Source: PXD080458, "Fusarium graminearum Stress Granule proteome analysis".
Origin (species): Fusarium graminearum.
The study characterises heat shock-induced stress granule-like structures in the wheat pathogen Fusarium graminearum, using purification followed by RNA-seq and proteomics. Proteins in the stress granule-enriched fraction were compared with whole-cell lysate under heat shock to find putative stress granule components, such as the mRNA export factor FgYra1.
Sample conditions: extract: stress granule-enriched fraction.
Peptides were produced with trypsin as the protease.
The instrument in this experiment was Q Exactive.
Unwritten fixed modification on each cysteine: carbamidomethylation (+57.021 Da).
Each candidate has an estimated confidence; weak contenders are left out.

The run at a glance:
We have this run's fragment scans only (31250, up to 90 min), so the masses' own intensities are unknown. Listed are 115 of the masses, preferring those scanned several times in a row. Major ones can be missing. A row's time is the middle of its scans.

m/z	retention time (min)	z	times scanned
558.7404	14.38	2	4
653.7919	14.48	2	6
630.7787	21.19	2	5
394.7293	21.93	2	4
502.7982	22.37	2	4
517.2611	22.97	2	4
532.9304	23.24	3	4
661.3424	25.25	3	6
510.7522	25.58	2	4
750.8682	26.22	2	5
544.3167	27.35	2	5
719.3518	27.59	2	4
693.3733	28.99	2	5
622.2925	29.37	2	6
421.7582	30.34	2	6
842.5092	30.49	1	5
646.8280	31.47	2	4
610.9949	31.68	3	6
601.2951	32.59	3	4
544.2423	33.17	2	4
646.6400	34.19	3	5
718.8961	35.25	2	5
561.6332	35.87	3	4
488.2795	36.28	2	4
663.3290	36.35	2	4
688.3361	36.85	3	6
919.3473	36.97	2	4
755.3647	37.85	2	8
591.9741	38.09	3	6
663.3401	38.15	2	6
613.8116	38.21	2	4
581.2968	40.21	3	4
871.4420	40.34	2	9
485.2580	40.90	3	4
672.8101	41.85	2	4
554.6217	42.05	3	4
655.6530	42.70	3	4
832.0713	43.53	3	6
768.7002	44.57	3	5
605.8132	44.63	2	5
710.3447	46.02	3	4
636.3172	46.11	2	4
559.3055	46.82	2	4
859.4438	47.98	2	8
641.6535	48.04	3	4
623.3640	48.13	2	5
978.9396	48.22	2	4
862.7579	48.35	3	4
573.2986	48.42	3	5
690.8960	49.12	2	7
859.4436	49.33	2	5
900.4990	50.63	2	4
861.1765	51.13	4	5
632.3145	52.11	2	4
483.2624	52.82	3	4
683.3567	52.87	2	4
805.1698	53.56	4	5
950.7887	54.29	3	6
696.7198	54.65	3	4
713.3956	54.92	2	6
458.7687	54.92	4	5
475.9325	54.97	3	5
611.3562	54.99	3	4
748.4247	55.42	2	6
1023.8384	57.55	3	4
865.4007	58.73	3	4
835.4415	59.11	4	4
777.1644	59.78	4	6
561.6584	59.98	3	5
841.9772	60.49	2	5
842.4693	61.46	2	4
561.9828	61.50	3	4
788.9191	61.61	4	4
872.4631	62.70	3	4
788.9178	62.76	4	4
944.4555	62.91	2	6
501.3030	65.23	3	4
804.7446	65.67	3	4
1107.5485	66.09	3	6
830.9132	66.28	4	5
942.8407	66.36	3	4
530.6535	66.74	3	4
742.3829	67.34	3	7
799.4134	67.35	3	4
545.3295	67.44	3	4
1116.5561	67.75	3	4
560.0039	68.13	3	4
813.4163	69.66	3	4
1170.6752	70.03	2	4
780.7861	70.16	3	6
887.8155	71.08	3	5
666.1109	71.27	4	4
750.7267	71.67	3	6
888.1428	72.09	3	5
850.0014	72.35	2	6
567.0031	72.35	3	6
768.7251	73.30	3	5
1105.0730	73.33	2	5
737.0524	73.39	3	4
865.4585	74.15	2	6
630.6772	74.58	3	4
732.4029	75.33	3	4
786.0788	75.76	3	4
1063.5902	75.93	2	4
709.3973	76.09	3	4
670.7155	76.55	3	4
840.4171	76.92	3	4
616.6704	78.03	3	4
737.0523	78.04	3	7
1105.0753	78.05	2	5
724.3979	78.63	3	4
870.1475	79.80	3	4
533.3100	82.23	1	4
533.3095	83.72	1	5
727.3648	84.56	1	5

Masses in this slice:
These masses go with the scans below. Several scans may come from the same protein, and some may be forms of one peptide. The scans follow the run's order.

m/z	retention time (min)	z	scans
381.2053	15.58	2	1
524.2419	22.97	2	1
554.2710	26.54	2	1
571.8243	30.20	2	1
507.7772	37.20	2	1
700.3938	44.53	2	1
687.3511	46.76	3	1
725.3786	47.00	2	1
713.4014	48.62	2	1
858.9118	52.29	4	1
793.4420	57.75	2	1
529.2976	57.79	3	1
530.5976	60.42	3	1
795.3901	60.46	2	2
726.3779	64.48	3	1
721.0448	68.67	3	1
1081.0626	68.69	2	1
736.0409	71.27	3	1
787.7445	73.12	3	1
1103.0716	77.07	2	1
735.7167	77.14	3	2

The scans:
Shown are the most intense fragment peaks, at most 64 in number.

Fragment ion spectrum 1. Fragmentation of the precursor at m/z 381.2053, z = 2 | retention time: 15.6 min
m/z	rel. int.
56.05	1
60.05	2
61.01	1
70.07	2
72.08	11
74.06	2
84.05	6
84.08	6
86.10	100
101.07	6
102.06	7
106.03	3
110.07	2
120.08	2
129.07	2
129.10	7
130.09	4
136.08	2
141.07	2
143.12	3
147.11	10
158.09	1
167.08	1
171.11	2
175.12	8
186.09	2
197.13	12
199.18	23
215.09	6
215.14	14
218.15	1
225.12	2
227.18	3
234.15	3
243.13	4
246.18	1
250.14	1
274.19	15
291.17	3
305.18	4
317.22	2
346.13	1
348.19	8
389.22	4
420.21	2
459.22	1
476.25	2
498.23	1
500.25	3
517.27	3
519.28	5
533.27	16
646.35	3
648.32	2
Annotation: 147.11: y1, 218.15: y2, 305.18: y3, 420.21: y4, 519.28: y5, 648.32: y6, 243.13: b2, 129.10: y1-H2O, 130.09: y1-NH3, 225.12: b2-H2O, 215.14: a2, 60.05: Imm-S, 72.08: Imm-V, 84.05: Imm-E-H2O, 84.08: Imm-K-NH3, 86.10: Imm-L/I, 102.06: Imm-E
Top hit: LEVDSAK
How sure: 99%
Close rivals: -
Likely also present: LLGQGGSK, 2+, precursor 380.22. Ions: 227.18: b2, 234.15: y2, 291.17: y3, 348.19: y4, 476.25: y5, 533.27: y6, 646.35: y7

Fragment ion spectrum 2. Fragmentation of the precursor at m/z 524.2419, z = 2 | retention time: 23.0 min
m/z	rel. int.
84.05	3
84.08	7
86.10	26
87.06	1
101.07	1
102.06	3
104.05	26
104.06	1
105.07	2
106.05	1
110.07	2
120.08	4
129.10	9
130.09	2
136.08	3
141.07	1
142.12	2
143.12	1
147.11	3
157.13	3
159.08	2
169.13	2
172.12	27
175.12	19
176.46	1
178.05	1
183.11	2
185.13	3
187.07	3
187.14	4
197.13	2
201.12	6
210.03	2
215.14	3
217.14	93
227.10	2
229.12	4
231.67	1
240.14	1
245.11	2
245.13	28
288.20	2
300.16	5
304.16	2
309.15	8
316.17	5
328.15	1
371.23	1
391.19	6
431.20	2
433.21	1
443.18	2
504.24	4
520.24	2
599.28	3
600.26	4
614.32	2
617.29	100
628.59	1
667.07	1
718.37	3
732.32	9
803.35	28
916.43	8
Annotation: 175.12: y1, 391.19: y3, 520.24: y4, 617.29: y5, 309.15: y5++, 732.32: y6, 803.35: y7, 916.43: y8, 245.13: b2, 316.17: b3, 431.20: b4, 599.28: y5-H2O, 600.26: y5-NH3, 217.14: a2, 157.13: internal LA-CO, 159.08: internal AD-CO, 185.13: internal LA, 187.07: internal AD, 227.10: internal PE, 300.16: internal LAD, 328.15: internal PET, 443.18: internal DPET, 84.05: Imm-E-H2O, 86.10: Imm-L/I, 102.06: Imm-E, 104.05: Imm-M
Top hit: MLADPETDR
How sure: 99%
Close rivals: -

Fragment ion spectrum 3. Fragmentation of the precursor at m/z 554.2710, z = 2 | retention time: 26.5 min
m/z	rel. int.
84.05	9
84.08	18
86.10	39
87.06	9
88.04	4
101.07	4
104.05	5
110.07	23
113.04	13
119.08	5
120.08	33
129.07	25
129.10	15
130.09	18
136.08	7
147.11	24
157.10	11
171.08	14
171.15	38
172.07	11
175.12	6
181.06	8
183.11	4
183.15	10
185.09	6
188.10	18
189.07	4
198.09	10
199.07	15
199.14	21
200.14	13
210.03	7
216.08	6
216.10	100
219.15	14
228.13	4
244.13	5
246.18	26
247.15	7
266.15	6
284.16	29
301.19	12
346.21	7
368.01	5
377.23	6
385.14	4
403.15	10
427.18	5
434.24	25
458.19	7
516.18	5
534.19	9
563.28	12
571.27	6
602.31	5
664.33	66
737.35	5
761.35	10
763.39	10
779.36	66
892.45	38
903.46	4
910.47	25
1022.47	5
Annotation: 147.11: y1, 246.18: y2, 377.23: y3, 434.24: y4, 563.28: y5, 664.33: y6, 779.36: y7, 892.45: y8, 216.10: b2, 129.10: y1-H2O, 130.09: y1-NH3, 761.35: y7-H2O, 198.09: b2-H2O, 199.07: b2-NH3, 427.18: b4-NH3, 188.10: a2, 301.19: a3, 189.07: internal GM, 200.14: internal NI-CO, 228.13: internal NI, 403.15: internal DTEG, 84.05: Imm-E-H2O, 84.08: Imm-K-NH3, 86.10: Imm-L/I, 87.06: Imm-N, 88.04: Imm-D, 104.05: Imm-M
Top hit: TNIDTEGMVK
How sure: 99%
Close rivals: -

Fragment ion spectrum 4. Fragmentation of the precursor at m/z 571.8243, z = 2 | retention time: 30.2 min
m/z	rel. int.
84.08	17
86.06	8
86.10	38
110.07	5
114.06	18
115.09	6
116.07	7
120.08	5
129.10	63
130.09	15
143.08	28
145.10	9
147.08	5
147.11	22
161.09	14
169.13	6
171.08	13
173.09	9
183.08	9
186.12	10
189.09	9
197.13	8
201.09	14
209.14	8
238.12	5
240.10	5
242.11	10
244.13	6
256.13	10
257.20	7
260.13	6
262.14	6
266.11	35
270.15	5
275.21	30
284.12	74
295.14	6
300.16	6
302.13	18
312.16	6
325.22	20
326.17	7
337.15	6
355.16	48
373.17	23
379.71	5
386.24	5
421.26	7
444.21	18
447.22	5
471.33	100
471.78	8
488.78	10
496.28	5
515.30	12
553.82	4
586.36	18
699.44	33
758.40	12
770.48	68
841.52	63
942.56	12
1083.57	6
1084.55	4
Annotation: 147.11: y1, 275.21: y2, 471.33: y4, 586.36: y5, 699.44: y6, 770.48: y7, 841.52: y8, 421.26: y8++, 942.56: y9, 471.78: y9++, 515.30: y10++, 114.06: b1, 201.09: b2, 302.13: b3, 373.17: b4, 444.21: b5, 129.10: y1-H2O, 130.09: y1-NH3, 257.20: y2-H2O, 183.08: b2-H2O, 284.12: b3-H2O, 355.16: b4-H2O, 86.06: a1, 173.09: a2, 115.09: internal AA-CO, 143.08: internal AA, 161.09: internal ST-CO, 169.13: internal PV-CO, 171.08: internal ST-H2O, 189.09: internal ST, 197.13: internal PV, 242.11: internal STA-H2O, 244.13: internal TAA, 260.13: internal STA, 300.16: internal ALD, 312.16: internal DPV, 325.22: internal PVK, 326.17: internal LDP, 84.08: Imm-K-NH3, 86.10: Imm-L/I
Top hit: [+42.0106]-ASTAALDPVKK
How sure: 99%
Close rivals: -

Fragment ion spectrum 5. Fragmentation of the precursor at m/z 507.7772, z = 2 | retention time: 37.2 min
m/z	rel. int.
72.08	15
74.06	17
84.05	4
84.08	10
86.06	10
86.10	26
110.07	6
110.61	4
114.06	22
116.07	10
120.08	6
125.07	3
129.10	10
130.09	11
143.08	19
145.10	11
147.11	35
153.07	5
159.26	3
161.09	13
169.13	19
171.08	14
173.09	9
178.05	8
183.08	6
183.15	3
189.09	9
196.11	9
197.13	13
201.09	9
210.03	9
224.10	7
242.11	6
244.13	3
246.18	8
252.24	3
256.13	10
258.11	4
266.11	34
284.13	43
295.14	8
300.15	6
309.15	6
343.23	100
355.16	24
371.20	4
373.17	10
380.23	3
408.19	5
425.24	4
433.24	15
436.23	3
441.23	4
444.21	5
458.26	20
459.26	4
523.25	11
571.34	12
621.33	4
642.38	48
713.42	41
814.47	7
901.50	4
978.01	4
Against scan 4, this peptide measures about 128.09 Da lighter. Shared peaks include that scan's b1, b2, b4, b5 and y1. Moved by the same mass: that scan's y4 to 343.23 (y3 here), y5 to 458.26 (y4 here), y6 to 571.34 (y5 here), y7 to 642.38 (y6 here), y8 to 713.42 (y7 here).
Annotation: 147.11: y1, 246.18: y2, 343.23: y3, 458.26: y4, 571.34: y5, 642.38: y6, 713.42: y7, 814.47: y8, 901.50: y9, 114.06: b1, 201.09: b2, 373.17: b4, 444.21: b5, 129.10: y1-H2O, 130.09: y1-NH3, 441.23: y4-NH3, 183.08: b2-H2O, 284.13: b3-H2O, 355.16: b4-H2O, 86.06: a1, 173.09: a2, 143.08: internal AA, 161.09: internal ST-CO, 169.13: internal PV-CO, 171.08: internal ST-H2O, 189.09: internal ST, 197.13: internal PV, 244.13: internal TAA, 300.15: internal ALD, 72.08: Imm-V, 74.06: Imm-T, 84.08: Imm-K-NH3, 86.10: Imm-L/I
Top hit: [+42.0106]-ASTAALDPVK
How sure: 99%
Close rivals: -

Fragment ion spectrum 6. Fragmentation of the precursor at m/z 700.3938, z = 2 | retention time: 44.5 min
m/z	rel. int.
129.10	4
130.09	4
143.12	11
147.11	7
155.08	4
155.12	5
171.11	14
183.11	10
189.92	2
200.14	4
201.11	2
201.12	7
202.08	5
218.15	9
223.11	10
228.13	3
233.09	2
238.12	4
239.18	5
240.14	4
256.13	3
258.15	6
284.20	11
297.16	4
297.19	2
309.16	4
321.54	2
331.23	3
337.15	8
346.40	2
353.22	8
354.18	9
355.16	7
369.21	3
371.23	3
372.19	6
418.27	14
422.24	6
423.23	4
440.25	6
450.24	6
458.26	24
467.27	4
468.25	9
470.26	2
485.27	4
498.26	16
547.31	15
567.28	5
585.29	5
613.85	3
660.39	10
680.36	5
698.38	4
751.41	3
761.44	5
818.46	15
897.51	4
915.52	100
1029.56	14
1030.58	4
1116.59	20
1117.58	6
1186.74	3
Annotation: 147.11: y1, 218.15: y2, 331.23: y3, 418.27: y4, 547.31: y5, 660.39: y6, 761.44: y7, 818.46: y8, 915.52: y9, 458.26: y9++, 1029.56: y10, 1116.59: y11, 171.11: b2, 284.20: b3, 371.23: b4, 485.27: b5, 129.10: y1-H2O, 130.09: y1-NH3, 200.14: y2-H2O, 201.12: y2-NH3, 897.51: y9-H2O, 353.22: b4-H2O, 467.27: b5-H2O, 468.25: b5-NH3, 143.12: a2, 155.08: internal PG, 202.08: internal SN, 238.12: internal PGT-H2O, 240.14: internal GLS-H2O, 256.13: internal PGT, 258.15: internal GLS, 369.21: internal PGTI, 372.19: internal GLSN, 498.26: internal PGTIE
Top hit: LGLSNPGTIESLAK
How sure: 99%
Close rivals: -

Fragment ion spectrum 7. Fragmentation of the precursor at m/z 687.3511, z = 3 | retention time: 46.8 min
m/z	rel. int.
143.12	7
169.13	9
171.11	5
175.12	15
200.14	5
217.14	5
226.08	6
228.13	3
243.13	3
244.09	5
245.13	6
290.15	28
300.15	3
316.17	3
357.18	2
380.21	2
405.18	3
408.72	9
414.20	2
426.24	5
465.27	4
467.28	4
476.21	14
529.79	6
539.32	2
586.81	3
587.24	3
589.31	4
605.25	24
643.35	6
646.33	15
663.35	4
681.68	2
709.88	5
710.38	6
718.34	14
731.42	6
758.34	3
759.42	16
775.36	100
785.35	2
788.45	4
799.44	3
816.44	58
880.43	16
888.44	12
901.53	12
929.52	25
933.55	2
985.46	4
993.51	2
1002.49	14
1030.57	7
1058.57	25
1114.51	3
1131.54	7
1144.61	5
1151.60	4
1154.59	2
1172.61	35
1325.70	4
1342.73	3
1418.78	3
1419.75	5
Annotation: 175.12: y1, 290.15: y2, 405.18: y3, 476.21: y4, 605.25: y5, 718.34: y6, 775.36: y7, 888.44: y8, 1002.49: y9, 1131.54: y10, 589.31: b5, 646.33: b6, 759.42: b7, 380.21: b7++, 816.44: b8, 408.72: b8++, 929.52: b9, 465.27: b9++, 1058.57: b10, 529.79: b10++, 1172.61: b11, 586.81: b11++, 643.35: b12++, 1342.73: b13, 758.34: y7-NH3, 985.46: y9-NH3, 1114.51: y10-NH3, 1154.59: b11-H2O, 1325.70: b13-NH3, 663.35: b13-NH3++, 731.42: a7, 788.45: a8, 901.53: a9, 1030.57: a10, 1144.61: a11, 681.68: precursor-NH3+++, 143.12: internal GL-CO, 171.11: internal GL, 200.14: internal NI-CO, 226.08: internal EN-H2O, 228.13: internal NI, 243.13: internal LE, 244.09: internal EN, 300.15: internal GLE, 357.18: internal LEN, 414.20: internal GLEN
Top hit: RPYTAGLGLENIGLEADDR
How sure: 99%
Close rivals: -

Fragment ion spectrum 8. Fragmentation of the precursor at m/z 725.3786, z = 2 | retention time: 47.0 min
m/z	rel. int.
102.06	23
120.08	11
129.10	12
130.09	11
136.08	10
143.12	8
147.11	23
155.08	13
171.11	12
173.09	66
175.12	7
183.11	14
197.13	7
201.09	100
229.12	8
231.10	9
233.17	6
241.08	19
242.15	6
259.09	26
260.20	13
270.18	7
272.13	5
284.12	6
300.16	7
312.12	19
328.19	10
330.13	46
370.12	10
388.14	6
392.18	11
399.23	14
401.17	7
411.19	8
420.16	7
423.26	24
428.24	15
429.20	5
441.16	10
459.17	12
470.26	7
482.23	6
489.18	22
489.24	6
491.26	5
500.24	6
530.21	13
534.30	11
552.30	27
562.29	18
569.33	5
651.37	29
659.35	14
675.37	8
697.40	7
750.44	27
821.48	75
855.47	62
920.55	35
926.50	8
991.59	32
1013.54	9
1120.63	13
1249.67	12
Annotation: 147.11: y1, 260.20: y2, 423.26: y3, 552.30: y4, 651.37: y5, 750.44: y6, 821.48: y7, 920.55: y8, 991.59: y9, 1120.63: y10, 1249.67: y11, 201.09: b2, 330.13: b3, 459.17: b4, 530.21: b5, 129.10: y1-H2O, 130.09: y1-NH3, 534.30: y4-H2O, 312.12: b3-H2O, 441.16: b4-H2O, 173.09: a2, 143.12: internal AV-CO, 171.11: internal AV, 229.12: internal VE, 231.10: internal EE-CO, 241.08: internal EE-H2O, 242.15: internal AVA, 259.09: internal EE, 270.18: internal VAV, 300.16: internal EAV, 328.19: internal VVE, 370.12: internal EEE-H2O, 388.14: internal EEE, 392.18: internal VEY, 399.23: internal AVVE, 429.20: internal EEAV, 102.06: Imm-E, 136.08: Imm-Y
Top hit: AEEEAVAVVEYIK
How sure: 99%
Close rivals: -

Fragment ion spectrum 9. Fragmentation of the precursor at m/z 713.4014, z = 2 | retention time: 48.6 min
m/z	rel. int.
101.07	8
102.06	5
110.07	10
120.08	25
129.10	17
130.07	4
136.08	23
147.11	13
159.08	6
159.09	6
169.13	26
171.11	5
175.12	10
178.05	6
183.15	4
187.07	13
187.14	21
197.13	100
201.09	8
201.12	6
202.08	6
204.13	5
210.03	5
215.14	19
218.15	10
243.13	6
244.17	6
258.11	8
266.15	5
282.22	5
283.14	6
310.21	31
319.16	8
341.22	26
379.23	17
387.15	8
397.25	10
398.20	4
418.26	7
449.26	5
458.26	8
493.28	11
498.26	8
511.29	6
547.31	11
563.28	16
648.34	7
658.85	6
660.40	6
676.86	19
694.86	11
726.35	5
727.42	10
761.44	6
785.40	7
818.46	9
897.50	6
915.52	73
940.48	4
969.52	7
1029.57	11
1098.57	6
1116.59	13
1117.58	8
Relative to scan 6, this peptide measures about 26.02 Da heavier. Recurring here: scan 6's y5, y6, y7, y8, y9, y9++, y10 and y11. Moved by the same mass: scan 6's b2 to 197.13, b3 to 310.21, b4 to 397.25, b5 to 511.29.
Annotation: 147.11: y1, 218.15: y2, 418.26: y4, 547.31: y5, 660.40: y6, 761.44: y7, 818.46: y8, 915.52: y9, 458.26: y9++, 1029.57: y10, 1116.59: y11, 197.13: b2, 310.21: b3, 397.25: b4, 511.29: b5, 129.10: y1-H2O, 201.12: y2-NH3, 897.50: y9-H2O, 449.26: y9-H2O++, 1098.57: y11-H2O, 379.23: b4-H2O, 493.28: b5-H2O, 648.34: b7-NH3, 169.13: a2, 282.22: a3, 159.08: internal GT, 171.11: internal GL, 187.14: internal TI-CO, 202.08: internal SN, 215.14: internal TI, 243.13: internal IE, 498.26: internal PGTIE, 102.06: Imm-E
Top hit: [+26.0157]-LGLSNPGTIESLAK
How sure: 85%
Close rivals: anything else [15%]

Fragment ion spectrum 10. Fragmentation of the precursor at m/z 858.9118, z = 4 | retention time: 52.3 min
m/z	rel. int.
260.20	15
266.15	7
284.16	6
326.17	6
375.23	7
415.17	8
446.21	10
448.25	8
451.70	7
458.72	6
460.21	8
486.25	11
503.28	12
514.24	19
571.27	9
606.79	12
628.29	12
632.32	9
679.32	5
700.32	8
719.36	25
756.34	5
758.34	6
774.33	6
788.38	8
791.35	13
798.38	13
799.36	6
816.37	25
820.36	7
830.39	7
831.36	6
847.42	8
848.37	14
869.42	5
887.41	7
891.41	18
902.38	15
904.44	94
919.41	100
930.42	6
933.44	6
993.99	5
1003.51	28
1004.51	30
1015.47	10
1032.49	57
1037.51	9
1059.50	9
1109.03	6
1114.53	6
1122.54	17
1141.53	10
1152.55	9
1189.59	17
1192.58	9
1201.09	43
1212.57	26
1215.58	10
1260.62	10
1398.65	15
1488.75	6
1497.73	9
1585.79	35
Annotation: 260.20: y2, 375.23: y3, 503.28: y4, 632.32: y5, 719.36: y6, 847.42: y7, 904.44: y8, 1003.51: y9, 1189.59: y10, 1260.62: y11, 1488.75: y13, 1585.79: y14, 993.99: y17++, 1059.50: y18++, 1109.03: y19++, 1152.55: y20++, 1201.09: y21++, 415.17: b4, 514.24: b5, 628.29: b6, 791.35: b7, 848.37: b8, 919.41: b9, 460.21: b9++, 1032.49: b10, 1122.54: b21++, 1215.58: b22++, 830.39: y7-NH3, 887.41: y8-NH3, 1192.58: y21-NH3++, 774.33: b7-NH3, 902.38: b9-NH3, 451.70: b9-NH3++, 1015.47: b10-NH3, 486.25: a5, 891.41: a9, 266.15: internal PSV-H2O, 284.16: internal PSV, 326.17: internal PEV, 1004.51: y9 M+1
Top hit: GYGHVNYGAIPSVMYTHPEVAWVGQSEQDLK
How sure: 99%
Close rivals: -

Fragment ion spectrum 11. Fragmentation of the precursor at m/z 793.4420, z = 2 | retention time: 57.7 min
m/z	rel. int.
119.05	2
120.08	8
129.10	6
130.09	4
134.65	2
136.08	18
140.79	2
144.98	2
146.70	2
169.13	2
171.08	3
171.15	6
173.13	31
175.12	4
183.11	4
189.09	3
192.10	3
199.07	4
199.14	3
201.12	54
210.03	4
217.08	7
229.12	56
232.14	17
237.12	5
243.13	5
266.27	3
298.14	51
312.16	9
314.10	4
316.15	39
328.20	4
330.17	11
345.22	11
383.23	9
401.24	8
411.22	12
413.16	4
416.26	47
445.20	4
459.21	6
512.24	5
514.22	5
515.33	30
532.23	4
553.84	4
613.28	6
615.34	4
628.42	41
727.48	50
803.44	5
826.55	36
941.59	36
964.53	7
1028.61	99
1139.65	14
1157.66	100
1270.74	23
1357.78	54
Annotation: 175.12: y1, 232.14: y2, 345.22: y3, 416.26: y4, 515.33: y5, 628.42: y6, 727.48: y7, 826.55: y8, 941.59: y9, 1028.61: y10, 1157.66: y11, 1270.74: y12, 1357.78: y13, 229.12: b2, 316.15: b3, 328.20: y3-NH3, 1139.65: y11-H2O, 298.14: b3-H2O, 411.22: b4-H2O, 201.12: a2, 171.15: internal VV-CO, 189.09: internal ES-CO, 199.07: internal ES-H2O, 199.14: internal VV, 217.08: internal ES, 243.13: internal IE, 312.16: internal ESI-H2O, 330.17: internal ESI, 445.20: internal IESD, 459.21: internal ESIE
Top hit: VESIESDVVLVAIGR
How sure: 99%
Close rivals: -

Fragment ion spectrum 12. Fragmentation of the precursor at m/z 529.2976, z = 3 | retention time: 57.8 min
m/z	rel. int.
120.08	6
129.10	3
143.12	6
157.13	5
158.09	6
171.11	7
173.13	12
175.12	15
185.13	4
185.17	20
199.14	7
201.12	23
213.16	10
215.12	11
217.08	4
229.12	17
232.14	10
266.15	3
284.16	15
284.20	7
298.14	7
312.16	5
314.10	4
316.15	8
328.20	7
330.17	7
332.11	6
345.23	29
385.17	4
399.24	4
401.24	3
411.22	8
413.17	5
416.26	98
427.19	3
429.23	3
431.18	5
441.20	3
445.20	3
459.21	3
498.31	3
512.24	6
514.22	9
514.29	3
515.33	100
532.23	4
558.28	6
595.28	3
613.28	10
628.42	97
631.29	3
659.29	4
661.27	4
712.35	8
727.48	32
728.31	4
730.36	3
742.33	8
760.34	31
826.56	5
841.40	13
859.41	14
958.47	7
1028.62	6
Same neutral mass as scan 11, in a different charge state and at about the same time. The peaks in common include scan 11's y2, y3, y4, y5, y6, y7, y8 and y10.
Annotation: 175.12: y1, 232.14: y2, 345.23: y3, 416.26: y4, 515.33: y5, 628.42: y6, 727.48: y7, 826.56: y8, 1028.62: y10, 229.12: b2, 316.15: b3, 429.23: b4, 558.28: b5, 760.34: b7, 859.41: b8, 958.47: b9, 158.09: y1-NH3, 215.12: y2-NH3, 328.20: y3-NH3, 399.24: y4-NH3, 298.14: b3-H2O, 411.22: b4-H2O, 742.33: b7-H2O, 841.40: b8-H2O, 201.12: a2, 401.24: a4, 143.12: internal VA-CO, 157.13: internal AI-CO, 171.11: internal VA, 185.13: internal AI, 185.17: internal VL-CO, 199.14: internal VV, 213.16: internal VL, 217.08: internal ES, 284.20: internal LVA, 312.16: internal ESI-H2O, 314.10: internal ESD-H2O, 330.17: internal ESI, 332.11: internal ESD, 431.18: internal ESDV, 445.20: internal IESD, 459.21: internal ESIE
Top hit: VESIESDVVLVAIGR
How sure: 99%
Close rivals: -

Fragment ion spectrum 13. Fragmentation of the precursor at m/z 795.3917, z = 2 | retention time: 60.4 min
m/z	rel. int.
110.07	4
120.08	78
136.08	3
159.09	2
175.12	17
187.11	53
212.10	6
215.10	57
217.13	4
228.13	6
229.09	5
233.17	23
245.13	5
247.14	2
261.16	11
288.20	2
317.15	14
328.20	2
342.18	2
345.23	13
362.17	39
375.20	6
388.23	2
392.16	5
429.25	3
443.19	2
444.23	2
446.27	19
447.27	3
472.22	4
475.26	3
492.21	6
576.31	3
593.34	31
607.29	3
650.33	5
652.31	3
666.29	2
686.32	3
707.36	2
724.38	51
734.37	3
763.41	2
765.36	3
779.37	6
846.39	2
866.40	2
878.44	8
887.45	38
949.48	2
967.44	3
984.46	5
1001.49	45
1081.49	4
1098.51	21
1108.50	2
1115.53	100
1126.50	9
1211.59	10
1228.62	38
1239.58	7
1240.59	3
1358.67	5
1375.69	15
Annotation: 175.12: y1, 288.20: y2, 345.23: y3, 446.27: y4, 593.34: y5, 724.38: y6, 887.45: y7, 444.23: y7++, 1001.49: y8, 1115.53: y9, 1228.62: y10, 1375.69: y11, 215.10: b2, 362.17: b3, 475.26: b4, 866.40: b7, 328.20: y3-NH3, 429.25: y4-NH3, 576.31: y5-NH3, 707.36: y6-NH3, 984.46: y8-NH3, 1098.51: y9-NH3, 1211.59: y10-NH3, 1358.67: y11-NH3, 686.32: b6-NH3, 1126.50: b9-H2O, 187.11: a2, 228.13: internal LN, 229.09: internal NN, 233.17: internal FL-CO, 247.14: internal VF, 261.16: internal FL, 342.18: internal LNN, 375.20: internal FLN, 392.16: internal NNY, 120.08: Imm-F, 136.08: Imm-Y
Top hit: DVFLNNYMFTGIR
How sure: 99%
Close rivals: -

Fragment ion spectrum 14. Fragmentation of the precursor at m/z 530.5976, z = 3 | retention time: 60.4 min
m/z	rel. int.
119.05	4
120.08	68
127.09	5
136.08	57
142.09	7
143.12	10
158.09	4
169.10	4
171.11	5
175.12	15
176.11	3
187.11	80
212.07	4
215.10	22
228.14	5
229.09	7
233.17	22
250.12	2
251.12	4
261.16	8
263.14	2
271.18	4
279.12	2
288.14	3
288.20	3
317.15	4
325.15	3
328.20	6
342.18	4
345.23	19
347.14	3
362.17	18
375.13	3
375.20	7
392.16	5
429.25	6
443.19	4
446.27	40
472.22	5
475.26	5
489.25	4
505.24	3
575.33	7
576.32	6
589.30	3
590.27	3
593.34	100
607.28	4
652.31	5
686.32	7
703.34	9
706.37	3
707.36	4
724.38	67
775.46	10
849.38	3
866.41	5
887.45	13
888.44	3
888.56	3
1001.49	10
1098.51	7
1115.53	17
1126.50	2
The same neutral mass as scan 13, in a different charge state and at about the same time. The peaks in common include that scan's y2, y3, y4, y5, y6, y7, y8 and y9.
Annotation: 175.12: y1, 288.20: y2, 345.23: y3, 446.27: y4, 593.34: y5, 724.38: y6, 887.45: y7, 1001.49: y8, 1115.53: y9, 215.10: b2, 362.17: b3, 475.26: b4, 589.30: b5, 703.34: b6, 866.41: b7, 158.09: y1-NH3, 271.18: y2-NH3, 328.20: y3-NH3, 429.25: y4-NH3, 575.33: y5-H2O, 576.32: y5-NH3, 706.37: y6-H2O, 707.36: y6-NH3, 1098.51: y9-NH3, 686.32: b6-NH3, 849.38: b7-NH3, 1126.50: b9-H2O, 187.11: a2, 143.12: internal GI-CO, 171.11: internal GI, 228.14: internal LN, 229.09: internal NN, 233.17: internal FL-CO, 251.12: internal MF-CO, 261.16: internal FL, 279.12: internal MF, 342.18: internal LNN, 375.20: internal FLN, 392.16: internal NNY, 489.25: internal FLNN, 505.24: internal LNNY, 120.08: Imm-F, 136.08: Imm-Y
Top hit: DVFLNNYMFTGIR
How sure: 99%
Close rivals: -

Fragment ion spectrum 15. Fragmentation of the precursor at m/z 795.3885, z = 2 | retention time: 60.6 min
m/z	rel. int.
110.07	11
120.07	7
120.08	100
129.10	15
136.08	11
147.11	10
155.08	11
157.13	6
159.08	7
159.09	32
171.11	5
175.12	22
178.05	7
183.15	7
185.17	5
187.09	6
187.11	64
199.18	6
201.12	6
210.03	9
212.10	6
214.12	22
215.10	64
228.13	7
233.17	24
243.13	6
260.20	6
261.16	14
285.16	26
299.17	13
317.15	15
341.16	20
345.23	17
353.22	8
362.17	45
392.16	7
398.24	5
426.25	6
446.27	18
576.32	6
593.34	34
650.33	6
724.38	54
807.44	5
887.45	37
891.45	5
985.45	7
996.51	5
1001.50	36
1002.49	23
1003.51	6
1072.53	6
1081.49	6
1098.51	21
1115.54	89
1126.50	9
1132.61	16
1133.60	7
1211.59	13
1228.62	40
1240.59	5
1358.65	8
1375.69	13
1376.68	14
The same precursor as scan 13 and at about the same time. The peaks in common include scan 13's y4, y5, y6, y7, y8, y9, y10 and y11.
Annotation: 175.12: y1, 345.23: y3, 446.27: y4, 593.34: y5, 724.38: y6, 887.45: y7, 1001.50: y8, 1115.54: y9, 1228.62: y10, 1375.69: y11, 215.10: b2, 362.17: b3, 576.32: y5-NH3, 1098.51: y9-NH3, 1211.59: y10-NH3, 1358.65: y11-NH3, 1126.50: b9-H2O, 187.11: a2, 171.11: internal GI, 228.13: internal LN, 233.17: internal FL-CO, 261.16: internal FL, 392.16: internal NNY, 120.08: Imm-F, 136.08: Imm-Y, 1376.68: y11 M+1
Top hit: DVFLNNYMFTGIR
How sure: 90%
Close rivals: -

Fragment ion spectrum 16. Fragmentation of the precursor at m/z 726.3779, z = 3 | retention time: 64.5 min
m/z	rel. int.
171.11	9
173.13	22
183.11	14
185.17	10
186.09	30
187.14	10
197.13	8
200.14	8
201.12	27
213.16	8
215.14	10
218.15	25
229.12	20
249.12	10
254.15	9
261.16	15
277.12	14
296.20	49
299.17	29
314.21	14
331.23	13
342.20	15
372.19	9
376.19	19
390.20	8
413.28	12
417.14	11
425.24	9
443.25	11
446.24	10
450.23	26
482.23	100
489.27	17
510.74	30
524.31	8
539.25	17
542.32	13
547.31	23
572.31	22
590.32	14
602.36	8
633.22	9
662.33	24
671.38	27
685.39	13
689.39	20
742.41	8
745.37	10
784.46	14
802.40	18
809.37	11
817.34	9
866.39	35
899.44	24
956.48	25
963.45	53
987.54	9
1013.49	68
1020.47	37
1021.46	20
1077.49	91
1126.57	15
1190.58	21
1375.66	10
Annotation: 218.15: y2, 331.23: y3, 547.31: y5, 662.33: y6, 809.37: y7, 866.39: y8, 963.45: y9, 482.23: y9++, 1020.47: y10, 510.74: y10++, 1077.49: y11, 539.25: y11++, 1190.58: y12, 1375.66: y14, 201.12: b2, 314.21: b3, 413.28: b4, 542.32: b5, 689.39: b6, 200.14: y2-H2O, 443.25: y4-NH3, 745.37: y7-CH4SO, 899.44: y9-CH4SO, 450.23: y9-CH4SO++, 956.48: y10-CH4SO, 1013.49: y11-CH4SO, 1126.57: y12-CH4SO, 183.11: b2-H2O, 296.20: b3-H2O, 524.31: b5-H2O, 671.38: b6-H2O, 784.46: b7-H2O, 173.13: a2, 171.11: internal LG, 185.17: internal IV-CO, 186.09: internal GQ, 187.14: internal TI-CO, 197.13: internal TI-H2O, 213.16: internal IV, 215.14: internal TI, 229.12: internal VE, 249.12: internal EF-CO, 261.16: internal FL, 277.12: internal EF, 299.17: internal LGQ, 342.20: internal IVE, 372.19: internal EFL-H2O, 376.19: internal VEF, 390.20: internal EFL, 417.14: internal PGM[+15.9949]D, 446.24: internal FLGQ, 489.27: internal IVEF, 633.22: internal PGM[+15.9949]DSE
Top hit: VTIVEFLGQIGGPGM[+15.9949]DSEIAK
How sure: 99%
Close rivals: -

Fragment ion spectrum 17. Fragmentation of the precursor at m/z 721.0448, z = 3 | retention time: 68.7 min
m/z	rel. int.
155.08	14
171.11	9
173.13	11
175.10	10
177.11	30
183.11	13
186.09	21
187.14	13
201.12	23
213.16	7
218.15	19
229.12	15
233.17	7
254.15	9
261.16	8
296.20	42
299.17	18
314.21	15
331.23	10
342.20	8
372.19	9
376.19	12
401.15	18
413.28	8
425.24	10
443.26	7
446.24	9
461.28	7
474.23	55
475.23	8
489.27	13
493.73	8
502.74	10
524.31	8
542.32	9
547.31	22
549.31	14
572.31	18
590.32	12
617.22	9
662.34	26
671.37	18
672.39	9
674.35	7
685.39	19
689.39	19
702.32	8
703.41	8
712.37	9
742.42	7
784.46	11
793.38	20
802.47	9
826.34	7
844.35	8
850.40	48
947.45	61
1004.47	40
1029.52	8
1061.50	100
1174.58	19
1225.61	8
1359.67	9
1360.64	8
Relative to scan 16, the neutral mass is about 16.00 Da lighter. Recurring here: that scan's b3, b4, b5, b6, y2, y3, y5 and y6. Moved by the same mass, divided by the ion's charge: that scan's y7 to 793.38, y8 to 850.40, y9 to 947.45, y9++ to 474.23, y10 to 1004.47.
Annotation: 218.15: y2, 331.23: y3, 547.31: y5, 662.34: y6, 793.38: y7, 850.40: y8, 947.45: y9, 474.23: y9++, 1004.47: y10, 502.74: y10++, 1061.50: y11, 1174.58: y12, 1359.67: y14, 201.12: b2, 314.21: b3, 413.28: b4, 542.32: b5, 689.39: b6, 802.47: b7, 493.73: y10-H2O++, 183.11: b2-H2O, 296.20: b3-H2O, 524.31: b5-H2O, 671.37: b6-H2O, 784.46: b7-H2O, 173.13: a2, 155.08: internal GP, 171.11: internal LG, 186.09: internal GQ, 213.16: internal IV, 229.12: internal VE, 233.17: internal FL-CO, 261.16: internal FL, 299.17: internal LGQ, 342.20: internal IVE, 376.19: internal VEF, 401.15: internal PGMD, 446.24: internal FLGQ, 489.27: internal IVEF
Top hit: VTIVEFLGQIGGPGMDSEIAK
How sure: 99%
Close rivals: -

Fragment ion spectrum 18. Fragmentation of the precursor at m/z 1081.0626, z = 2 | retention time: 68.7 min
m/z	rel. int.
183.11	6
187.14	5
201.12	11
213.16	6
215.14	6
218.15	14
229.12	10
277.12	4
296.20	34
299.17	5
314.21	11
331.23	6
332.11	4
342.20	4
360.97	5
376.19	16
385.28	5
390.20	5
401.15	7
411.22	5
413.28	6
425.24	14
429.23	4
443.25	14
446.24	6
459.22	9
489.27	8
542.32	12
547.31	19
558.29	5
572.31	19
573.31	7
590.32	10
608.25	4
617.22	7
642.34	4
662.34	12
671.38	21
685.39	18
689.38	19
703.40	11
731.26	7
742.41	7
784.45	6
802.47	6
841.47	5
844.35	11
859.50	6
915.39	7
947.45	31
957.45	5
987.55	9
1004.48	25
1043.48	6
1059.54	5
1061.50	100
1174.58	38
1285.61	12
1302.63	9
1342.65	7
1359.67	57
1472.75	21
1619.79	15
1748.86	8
Same neutral mass as scan 17, at another charge and at about the same time. The peaks in common include scan 17's y3, y5, y6, y9, y10, y11, y12 and y14.
Annotation: 218.15: y2, 331.23: y3, 547.31: y5, 662.34: y6, 947.45: y9, 1004.48: y10, 1061.50: y11, 1174.58: y12, 1302.63: y13, 1359.67: y14, 1472.75: y15, 1619.79: y16, 1748.86: y17, 201.12: b2, 314.21: b3, 413.28: b4, 542.32: b5, 689.38: b6, 802.47: b7, 859.50: b8, 987.55: b9, 443.25: y4-NH3, 1043.48: y11-H2O, 1285.61: y13-NH3, 1342.65: y14-NH3, 183.11: b2-H2O, 296.20: b3-H2O, 671.38: b6-H2O, 784.45: b7-H2O, 841.47: b8-H2O, 385.28: a4, 187.14: internal TI-CO, 213.16: internal IV, 215.14: internal TI, 229.12: internal VE, 277.12: internal EF, 299.17: internal LGQ, 332.11: internal DSE, 342.20: internal IVE, 376.19: internal VEF, 390.20: internal EFL, 401.15: internal PGMD, 446.24: internal FLGQ, 489.27: internal IVEF, 617.22: internal PGMDSE
Top hit: VTIVEFLGQIGGPGMDSEIAK
How sure: 99%
Close rivals: -

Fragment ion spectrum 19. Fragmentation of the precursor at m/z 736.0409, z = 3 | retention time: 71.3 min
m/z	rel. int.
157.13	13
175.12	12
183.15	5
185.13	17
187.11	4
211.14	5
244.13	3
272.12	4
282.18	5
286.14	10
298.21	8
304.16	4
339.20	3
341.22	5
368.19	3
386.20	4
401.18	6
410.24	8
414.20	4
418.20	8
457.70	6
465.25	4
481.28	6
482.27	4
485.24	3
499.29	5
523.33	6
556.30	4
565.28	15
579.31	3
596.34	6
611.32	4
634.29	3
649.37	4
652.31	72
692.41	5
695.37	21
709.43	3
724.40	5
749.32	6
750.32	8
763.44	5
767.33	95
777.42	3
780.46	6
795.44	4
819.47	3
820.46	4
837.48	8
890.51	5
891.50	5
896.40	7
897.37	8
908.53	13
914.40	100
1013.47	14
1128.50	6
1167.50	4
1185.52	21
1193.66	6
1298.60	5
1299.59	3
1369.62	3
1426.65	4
Annotation: 175.12: y1, 304.16: y2, 418.20: y3, 565.28: y4, 652.31: y5, 767.33: y6, 914.40: y7, 457.70: y7++, 1013.47: y8, 1128.50: y9, 1185.52: y10, 1298.60: y11, 1426.65: y13, 185.13: b2, 298.21: b3, 499.29: b5, 596.34: b6, 709.43: b7, 780.46: b8, 837.48: b9, 908.53: b10, 1193.66: b13, 401.18: y3-NH3, 634.29: y5-H2O, 749.32: y6-H2O, 896.40: y7-H2O, 897.37: y7-NH3, 1167.50: y10-H2O, 481.28: b5-H2O, 482.27: b5-NH3, 579.31: b6-NH3, 692.41: b7-NH3, 763.44: b8-NH3, 819.47: b9-H2O, 820.46: b9-NH3, 890.51: b10-H2O, 891.50: b10-NH3, 157.13: a2, 183.15: internal PL-CO, 211.14: internal PL, 272.12: internal GDV, 282.18: internal PLA, 286.14: internal LGD, 339.20: internal PLAG, 410.24: internal PLAGA, 523.33: internal PLAGAL
Top hit: ALLSNPLAGALGDVFN[+0.9840]SFNER
How sure: 99%
Close rivals: -

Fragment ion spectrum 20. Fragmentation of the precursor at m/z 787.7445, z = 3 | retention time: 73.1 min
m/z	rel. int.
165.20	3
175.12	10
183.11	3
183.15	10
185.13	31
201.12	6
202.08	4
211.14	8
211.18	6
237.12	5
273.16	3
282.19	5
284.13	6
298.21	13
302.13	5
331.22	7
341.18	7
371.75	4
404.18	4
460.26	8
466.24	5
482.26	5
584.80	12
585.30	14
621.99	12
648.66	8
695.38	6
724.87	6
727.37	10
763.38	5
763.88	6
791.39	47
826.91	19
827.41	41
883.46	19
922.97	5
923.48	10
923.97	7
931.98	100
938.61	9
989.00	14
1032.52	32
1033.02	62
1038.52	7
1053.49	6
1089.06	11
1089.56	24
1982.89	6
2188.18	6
Relative to scan 19, this peptide measures about 155.11 Da heavier. Shared peaks include that scan's b2, b3 and y1.
Annotation: 175.12: y1, 331.22: y2, 460.26: y3, 584.80: y9++, 727.37: y12++, 791.39: y14++, 826.91: y15++, 883.46: y16++, 931.98: y17++, 989.00: y18++, 1032.52: y19++, 1089.06: y20++, 185.13: b2, 298.21: b3, 922.97: y17-H2O++, 482.26: b5-NH3, 183.11: internal LS-H2O, 183.15: internal PL-CO, 201.12: internal LS, 202.08: internal SN, 211.14: internal PL, 585.30: y9++ M+1, 923.48: y17-H2O++ M+1, 1033.02: y19++ M+1, 1089.56: y20++ M+1
Top hit: ALLSNPLAGALGDVFNSFNERR
How sure: 90%
Close rivals: -

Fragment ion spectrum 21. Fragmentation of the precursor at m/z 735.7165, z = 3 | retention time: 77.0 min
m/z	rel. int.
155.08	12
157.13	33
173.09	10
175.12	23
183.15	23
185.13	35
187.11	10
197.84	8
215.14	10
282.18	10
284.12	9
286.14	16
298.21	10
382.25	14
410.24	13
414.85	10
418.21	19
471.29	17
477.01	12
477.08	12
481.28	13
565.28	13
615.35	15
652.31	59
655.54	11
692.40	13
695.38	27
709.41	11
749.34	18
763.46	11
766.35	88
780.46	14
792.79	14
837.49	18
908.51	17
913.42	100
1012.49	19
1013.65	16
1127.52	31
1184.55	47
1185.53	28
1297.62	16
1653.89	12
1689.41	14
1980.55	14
Compared with scan 19, the neutral mass is about 0.97 Da lighter. The peaks in common include scan 19's b7, b8, b9, b10, y1, y3, y4 and y5. Shifted by that mass: that scan's y6 to 766.35, y7 to 913.42, y8 to 1012.49, y9 to 1127.52, y10 to 1184.55.
Annotation: 175.12: y1, 418.21: y3, 565.28: y4, 652.31: y5, 766.35: y6, 913.42: y7, 1012.49: y8, 1127.52: y9, 1184.55: y10, 1297.62: y11, 185.13: b2, 298.21: b3, 709.41: b7, 780.46: b8, 837.49: b9, 908.51: b10, 749.34: y6-NH3, 481.28: b5-H2O, 692.40: b7-NH3, 157.13: a2, 282.18: internal PLA, 286.14: internal LGD, 410.24: internal PLAGA
Top hit: ALLSNPLAGALGDVFNSFNER
How sure: 99%
Close rivals: -

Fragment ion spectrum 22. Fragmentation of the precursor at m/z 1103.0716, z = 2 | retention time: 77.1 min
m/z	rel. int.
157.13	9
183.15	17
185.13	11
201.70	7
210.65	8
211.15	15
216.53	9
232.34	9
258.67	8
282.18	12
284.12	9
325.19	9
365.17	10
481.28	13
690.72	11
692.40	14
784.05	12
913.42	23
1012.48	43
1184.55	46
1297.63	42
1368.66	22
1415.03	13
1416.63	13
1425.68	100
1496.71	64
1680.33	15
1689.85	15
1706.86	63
Same neutral mass as scan 21, in a different charge state and at about the same time. The peaks in common include that scan's b2, y7, y8, y10 and y11.
Annotation: 913.42: y7, 1012.48: y8, 1184.55: y10, 1297.63: y11, 1368.66: y12, 1425.68: y13, 1496.71: y14, 1706.86: y16, 185.13: b2, 1689.85: y16-NH3, 481.28: b5-H2O, 692.40: b7-NH3, 157.13: a2, 183.15: internal PL-CO, 211.15: internal PL, 282.18: internal PLA, 325.19: internal NPL
Top hit: ALLSNPLAGALGDVFNSFNER
How sure: 90%
Close rivals: -

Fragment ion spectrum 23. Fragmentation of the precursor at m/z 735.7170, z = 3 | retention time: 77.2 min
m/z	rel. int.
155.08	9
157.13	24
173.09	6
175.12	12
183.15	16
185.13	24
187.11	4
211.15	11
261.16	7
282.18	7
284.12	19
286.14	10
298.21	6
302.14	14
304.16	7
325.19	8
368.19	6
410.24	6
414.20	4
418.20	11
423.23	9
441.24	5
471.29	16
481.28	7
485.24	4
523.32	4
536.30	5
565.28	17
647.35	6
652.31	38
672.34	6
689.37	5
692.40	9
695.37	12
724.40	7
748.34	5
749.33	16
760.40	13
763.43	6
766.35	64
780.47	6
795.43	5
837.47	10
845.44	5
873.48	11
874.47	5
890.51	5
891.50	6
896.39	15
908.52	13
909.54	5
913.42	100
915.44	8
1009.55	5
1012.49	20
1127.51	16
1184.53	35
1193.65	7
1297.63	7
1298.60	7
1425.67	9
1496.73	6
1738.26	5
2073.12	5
The same neutral mass as scan 22, at another charge and at about the same time. The peaks in common include that scan's b2, y7, y8, y10, y11, y13 and y14.
Annotation: 175.12: y1, 304.16: y2, 418.20: y3, 565.28: y4, 652.31: y5, 766.35: y6, 913.42: y7, 1012.49: y8, 1127.51: y9, 1184.53: y10, 1297.63: y11, 1425.67: y13, 1496.73: y14, 185.13: b2, 298.21: b3, 780.47: b8, 837.47: b9, 908.52: b10, 1193.65: b13, 748.34: y6-H2O, 749.33: y6-NH3, 896.39: y7-NH3, 481.28: b5-H2O, 692.40: b7-NH3, 763.43: b8-NH3, 890.51: b10-H2O, 891.50: b10-NH3, 157.13: a2, 183.15: internal PL-CO, 211.15: internal PL, 282.18: internal PLA, 286.14: internal LGD, 325.19: internal NPL, 410.24: internal PLAGA, 523.32: internal PLAGAL
Top hit: ALLSNPLAGALGDVFNSFNER
How sure: 99%
Close rivals: -

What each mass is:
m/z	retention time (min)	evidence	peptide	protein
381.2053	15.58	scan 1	LEVDSAK	Dihydrolipoyl dehydrogenase (A0A4V6J6T5)
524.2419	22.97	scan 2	MLADPETDR	Dihydrolipoyl dehydrogenase (A0A4V6J6T5)
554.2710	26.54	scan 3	TNIDTEGMVK	Dihydrolipoyl dehydrogenase (A0A4V6J6T5)
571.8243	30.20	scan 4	[+42.0106]-ASTAALDPVKK	Translocase of outer membrane 40 kDa subunit (A0A2H3HET7)
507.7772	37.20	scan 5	[+42.0106]-ASTAALDPVK	Translocase of outer membrane 40 kDa subunit (A0A2H3HET7)
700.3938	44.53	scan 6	LGLSNPGTIESLAK	Translocase of outer membrane 40 kDa subunit (A0A2H3HET7)
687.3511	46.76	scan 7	RPYTAGLGLENIGLEADDR	Dihydrolipoyl dehydrogenase (A0A4V6J6T5)
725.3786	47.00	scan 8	AEEEAVAVVEYIK	Dihydrolipoyl dehydrogenase (A0A4V6J6T5)
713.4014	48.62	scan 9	[+26.0157]-LGLSNPGTIESLAK	Translocase of outer membrane 40 kDa subunit (A0A2H3HET7)
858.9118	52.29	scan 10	GYGHVNYGAIPSVMYTHPEVAWVGQSEQDLK	Dihydrolipoyl dehydrogenase (A0A4V6J6T5)
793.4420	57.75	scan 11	VESIESDVVLVAIGR	Dihydrolipoyl dehydrogenase (A0A4V6J6T5)
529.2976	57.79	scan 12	VESIESDVVLVAIGR	Dihydrolipoyl dehydrogenase (A0A4V6J6T5)
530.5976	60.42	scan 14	DVFLNNYMFTGIR	Translocase of outer membrane 40 kDa subunit (A0A2H3HET7)
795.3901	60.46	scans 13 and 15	DVFLNNYMFTGIR	Translocase of outer membrane 40 kDa subunit (A0A2H3HET7)
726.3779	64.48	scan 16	VTIVEFLGQIGGPGM[+15.9949]DSEIAK	Dihydrolipoyl dehydrogenase (A0A4V6J6T5)
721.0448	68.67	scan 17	VTIVEFLGQIGGPGMDSEIAK	Dihydrolipoyl dehydrogenase (A0A4V6J6T5)
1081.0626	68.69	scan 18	VTIVEFLGQIGGPGMDSEIAK	Dihydrolipoyl dehydrogenase (A0A4V6J6T5)
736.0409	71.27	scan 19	ALLSNPLAGALGDVFN[+0.9840]SFNER	Translocase of outer membrane 40 kDa subunit (A0A2H3HET7)
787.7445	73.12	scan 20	ALLSNPLAGALGDVFNSFNERR	Translocase of outer membrane 40 kDa subunit (A0A2H3HET7)
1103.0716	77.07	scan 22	ALLSNPLAGALGDVFNSFNER	Translocase of outer membrane 40 kDa subunit (A0A2H3HET7)
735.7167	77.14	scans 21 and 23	ALLSNPLAGALGDVFNSFNER	Translocase of outer membrane 40 kDa subunit (A0A2H3HET7)

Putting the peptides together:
- Scans 1, 2, 3, 7, 8, 10, 11, 12, 16, 17 and 18: 8 peptides of Dihydrolipoyl dehydrogenase (FUG_LOCUS350151, A0A4V6J6T5, Gibberella zeae). These scans cover residues 247-267, 298-304, 308-341, 373-385, 387-417 and 438-456 of its 515 residues.
- Scans 4, 5, 6, 9, 13, 14, 15, 19, 20, 21, 22 and 23: 6 peptides of Translocase of outer membrane 40 kDa subunit (FUG_LOCUS421448, A0A2H3HET7, Gibberella zeae). These scans cover residues 2-34, 37-50 and 55-67 of its 356 residues.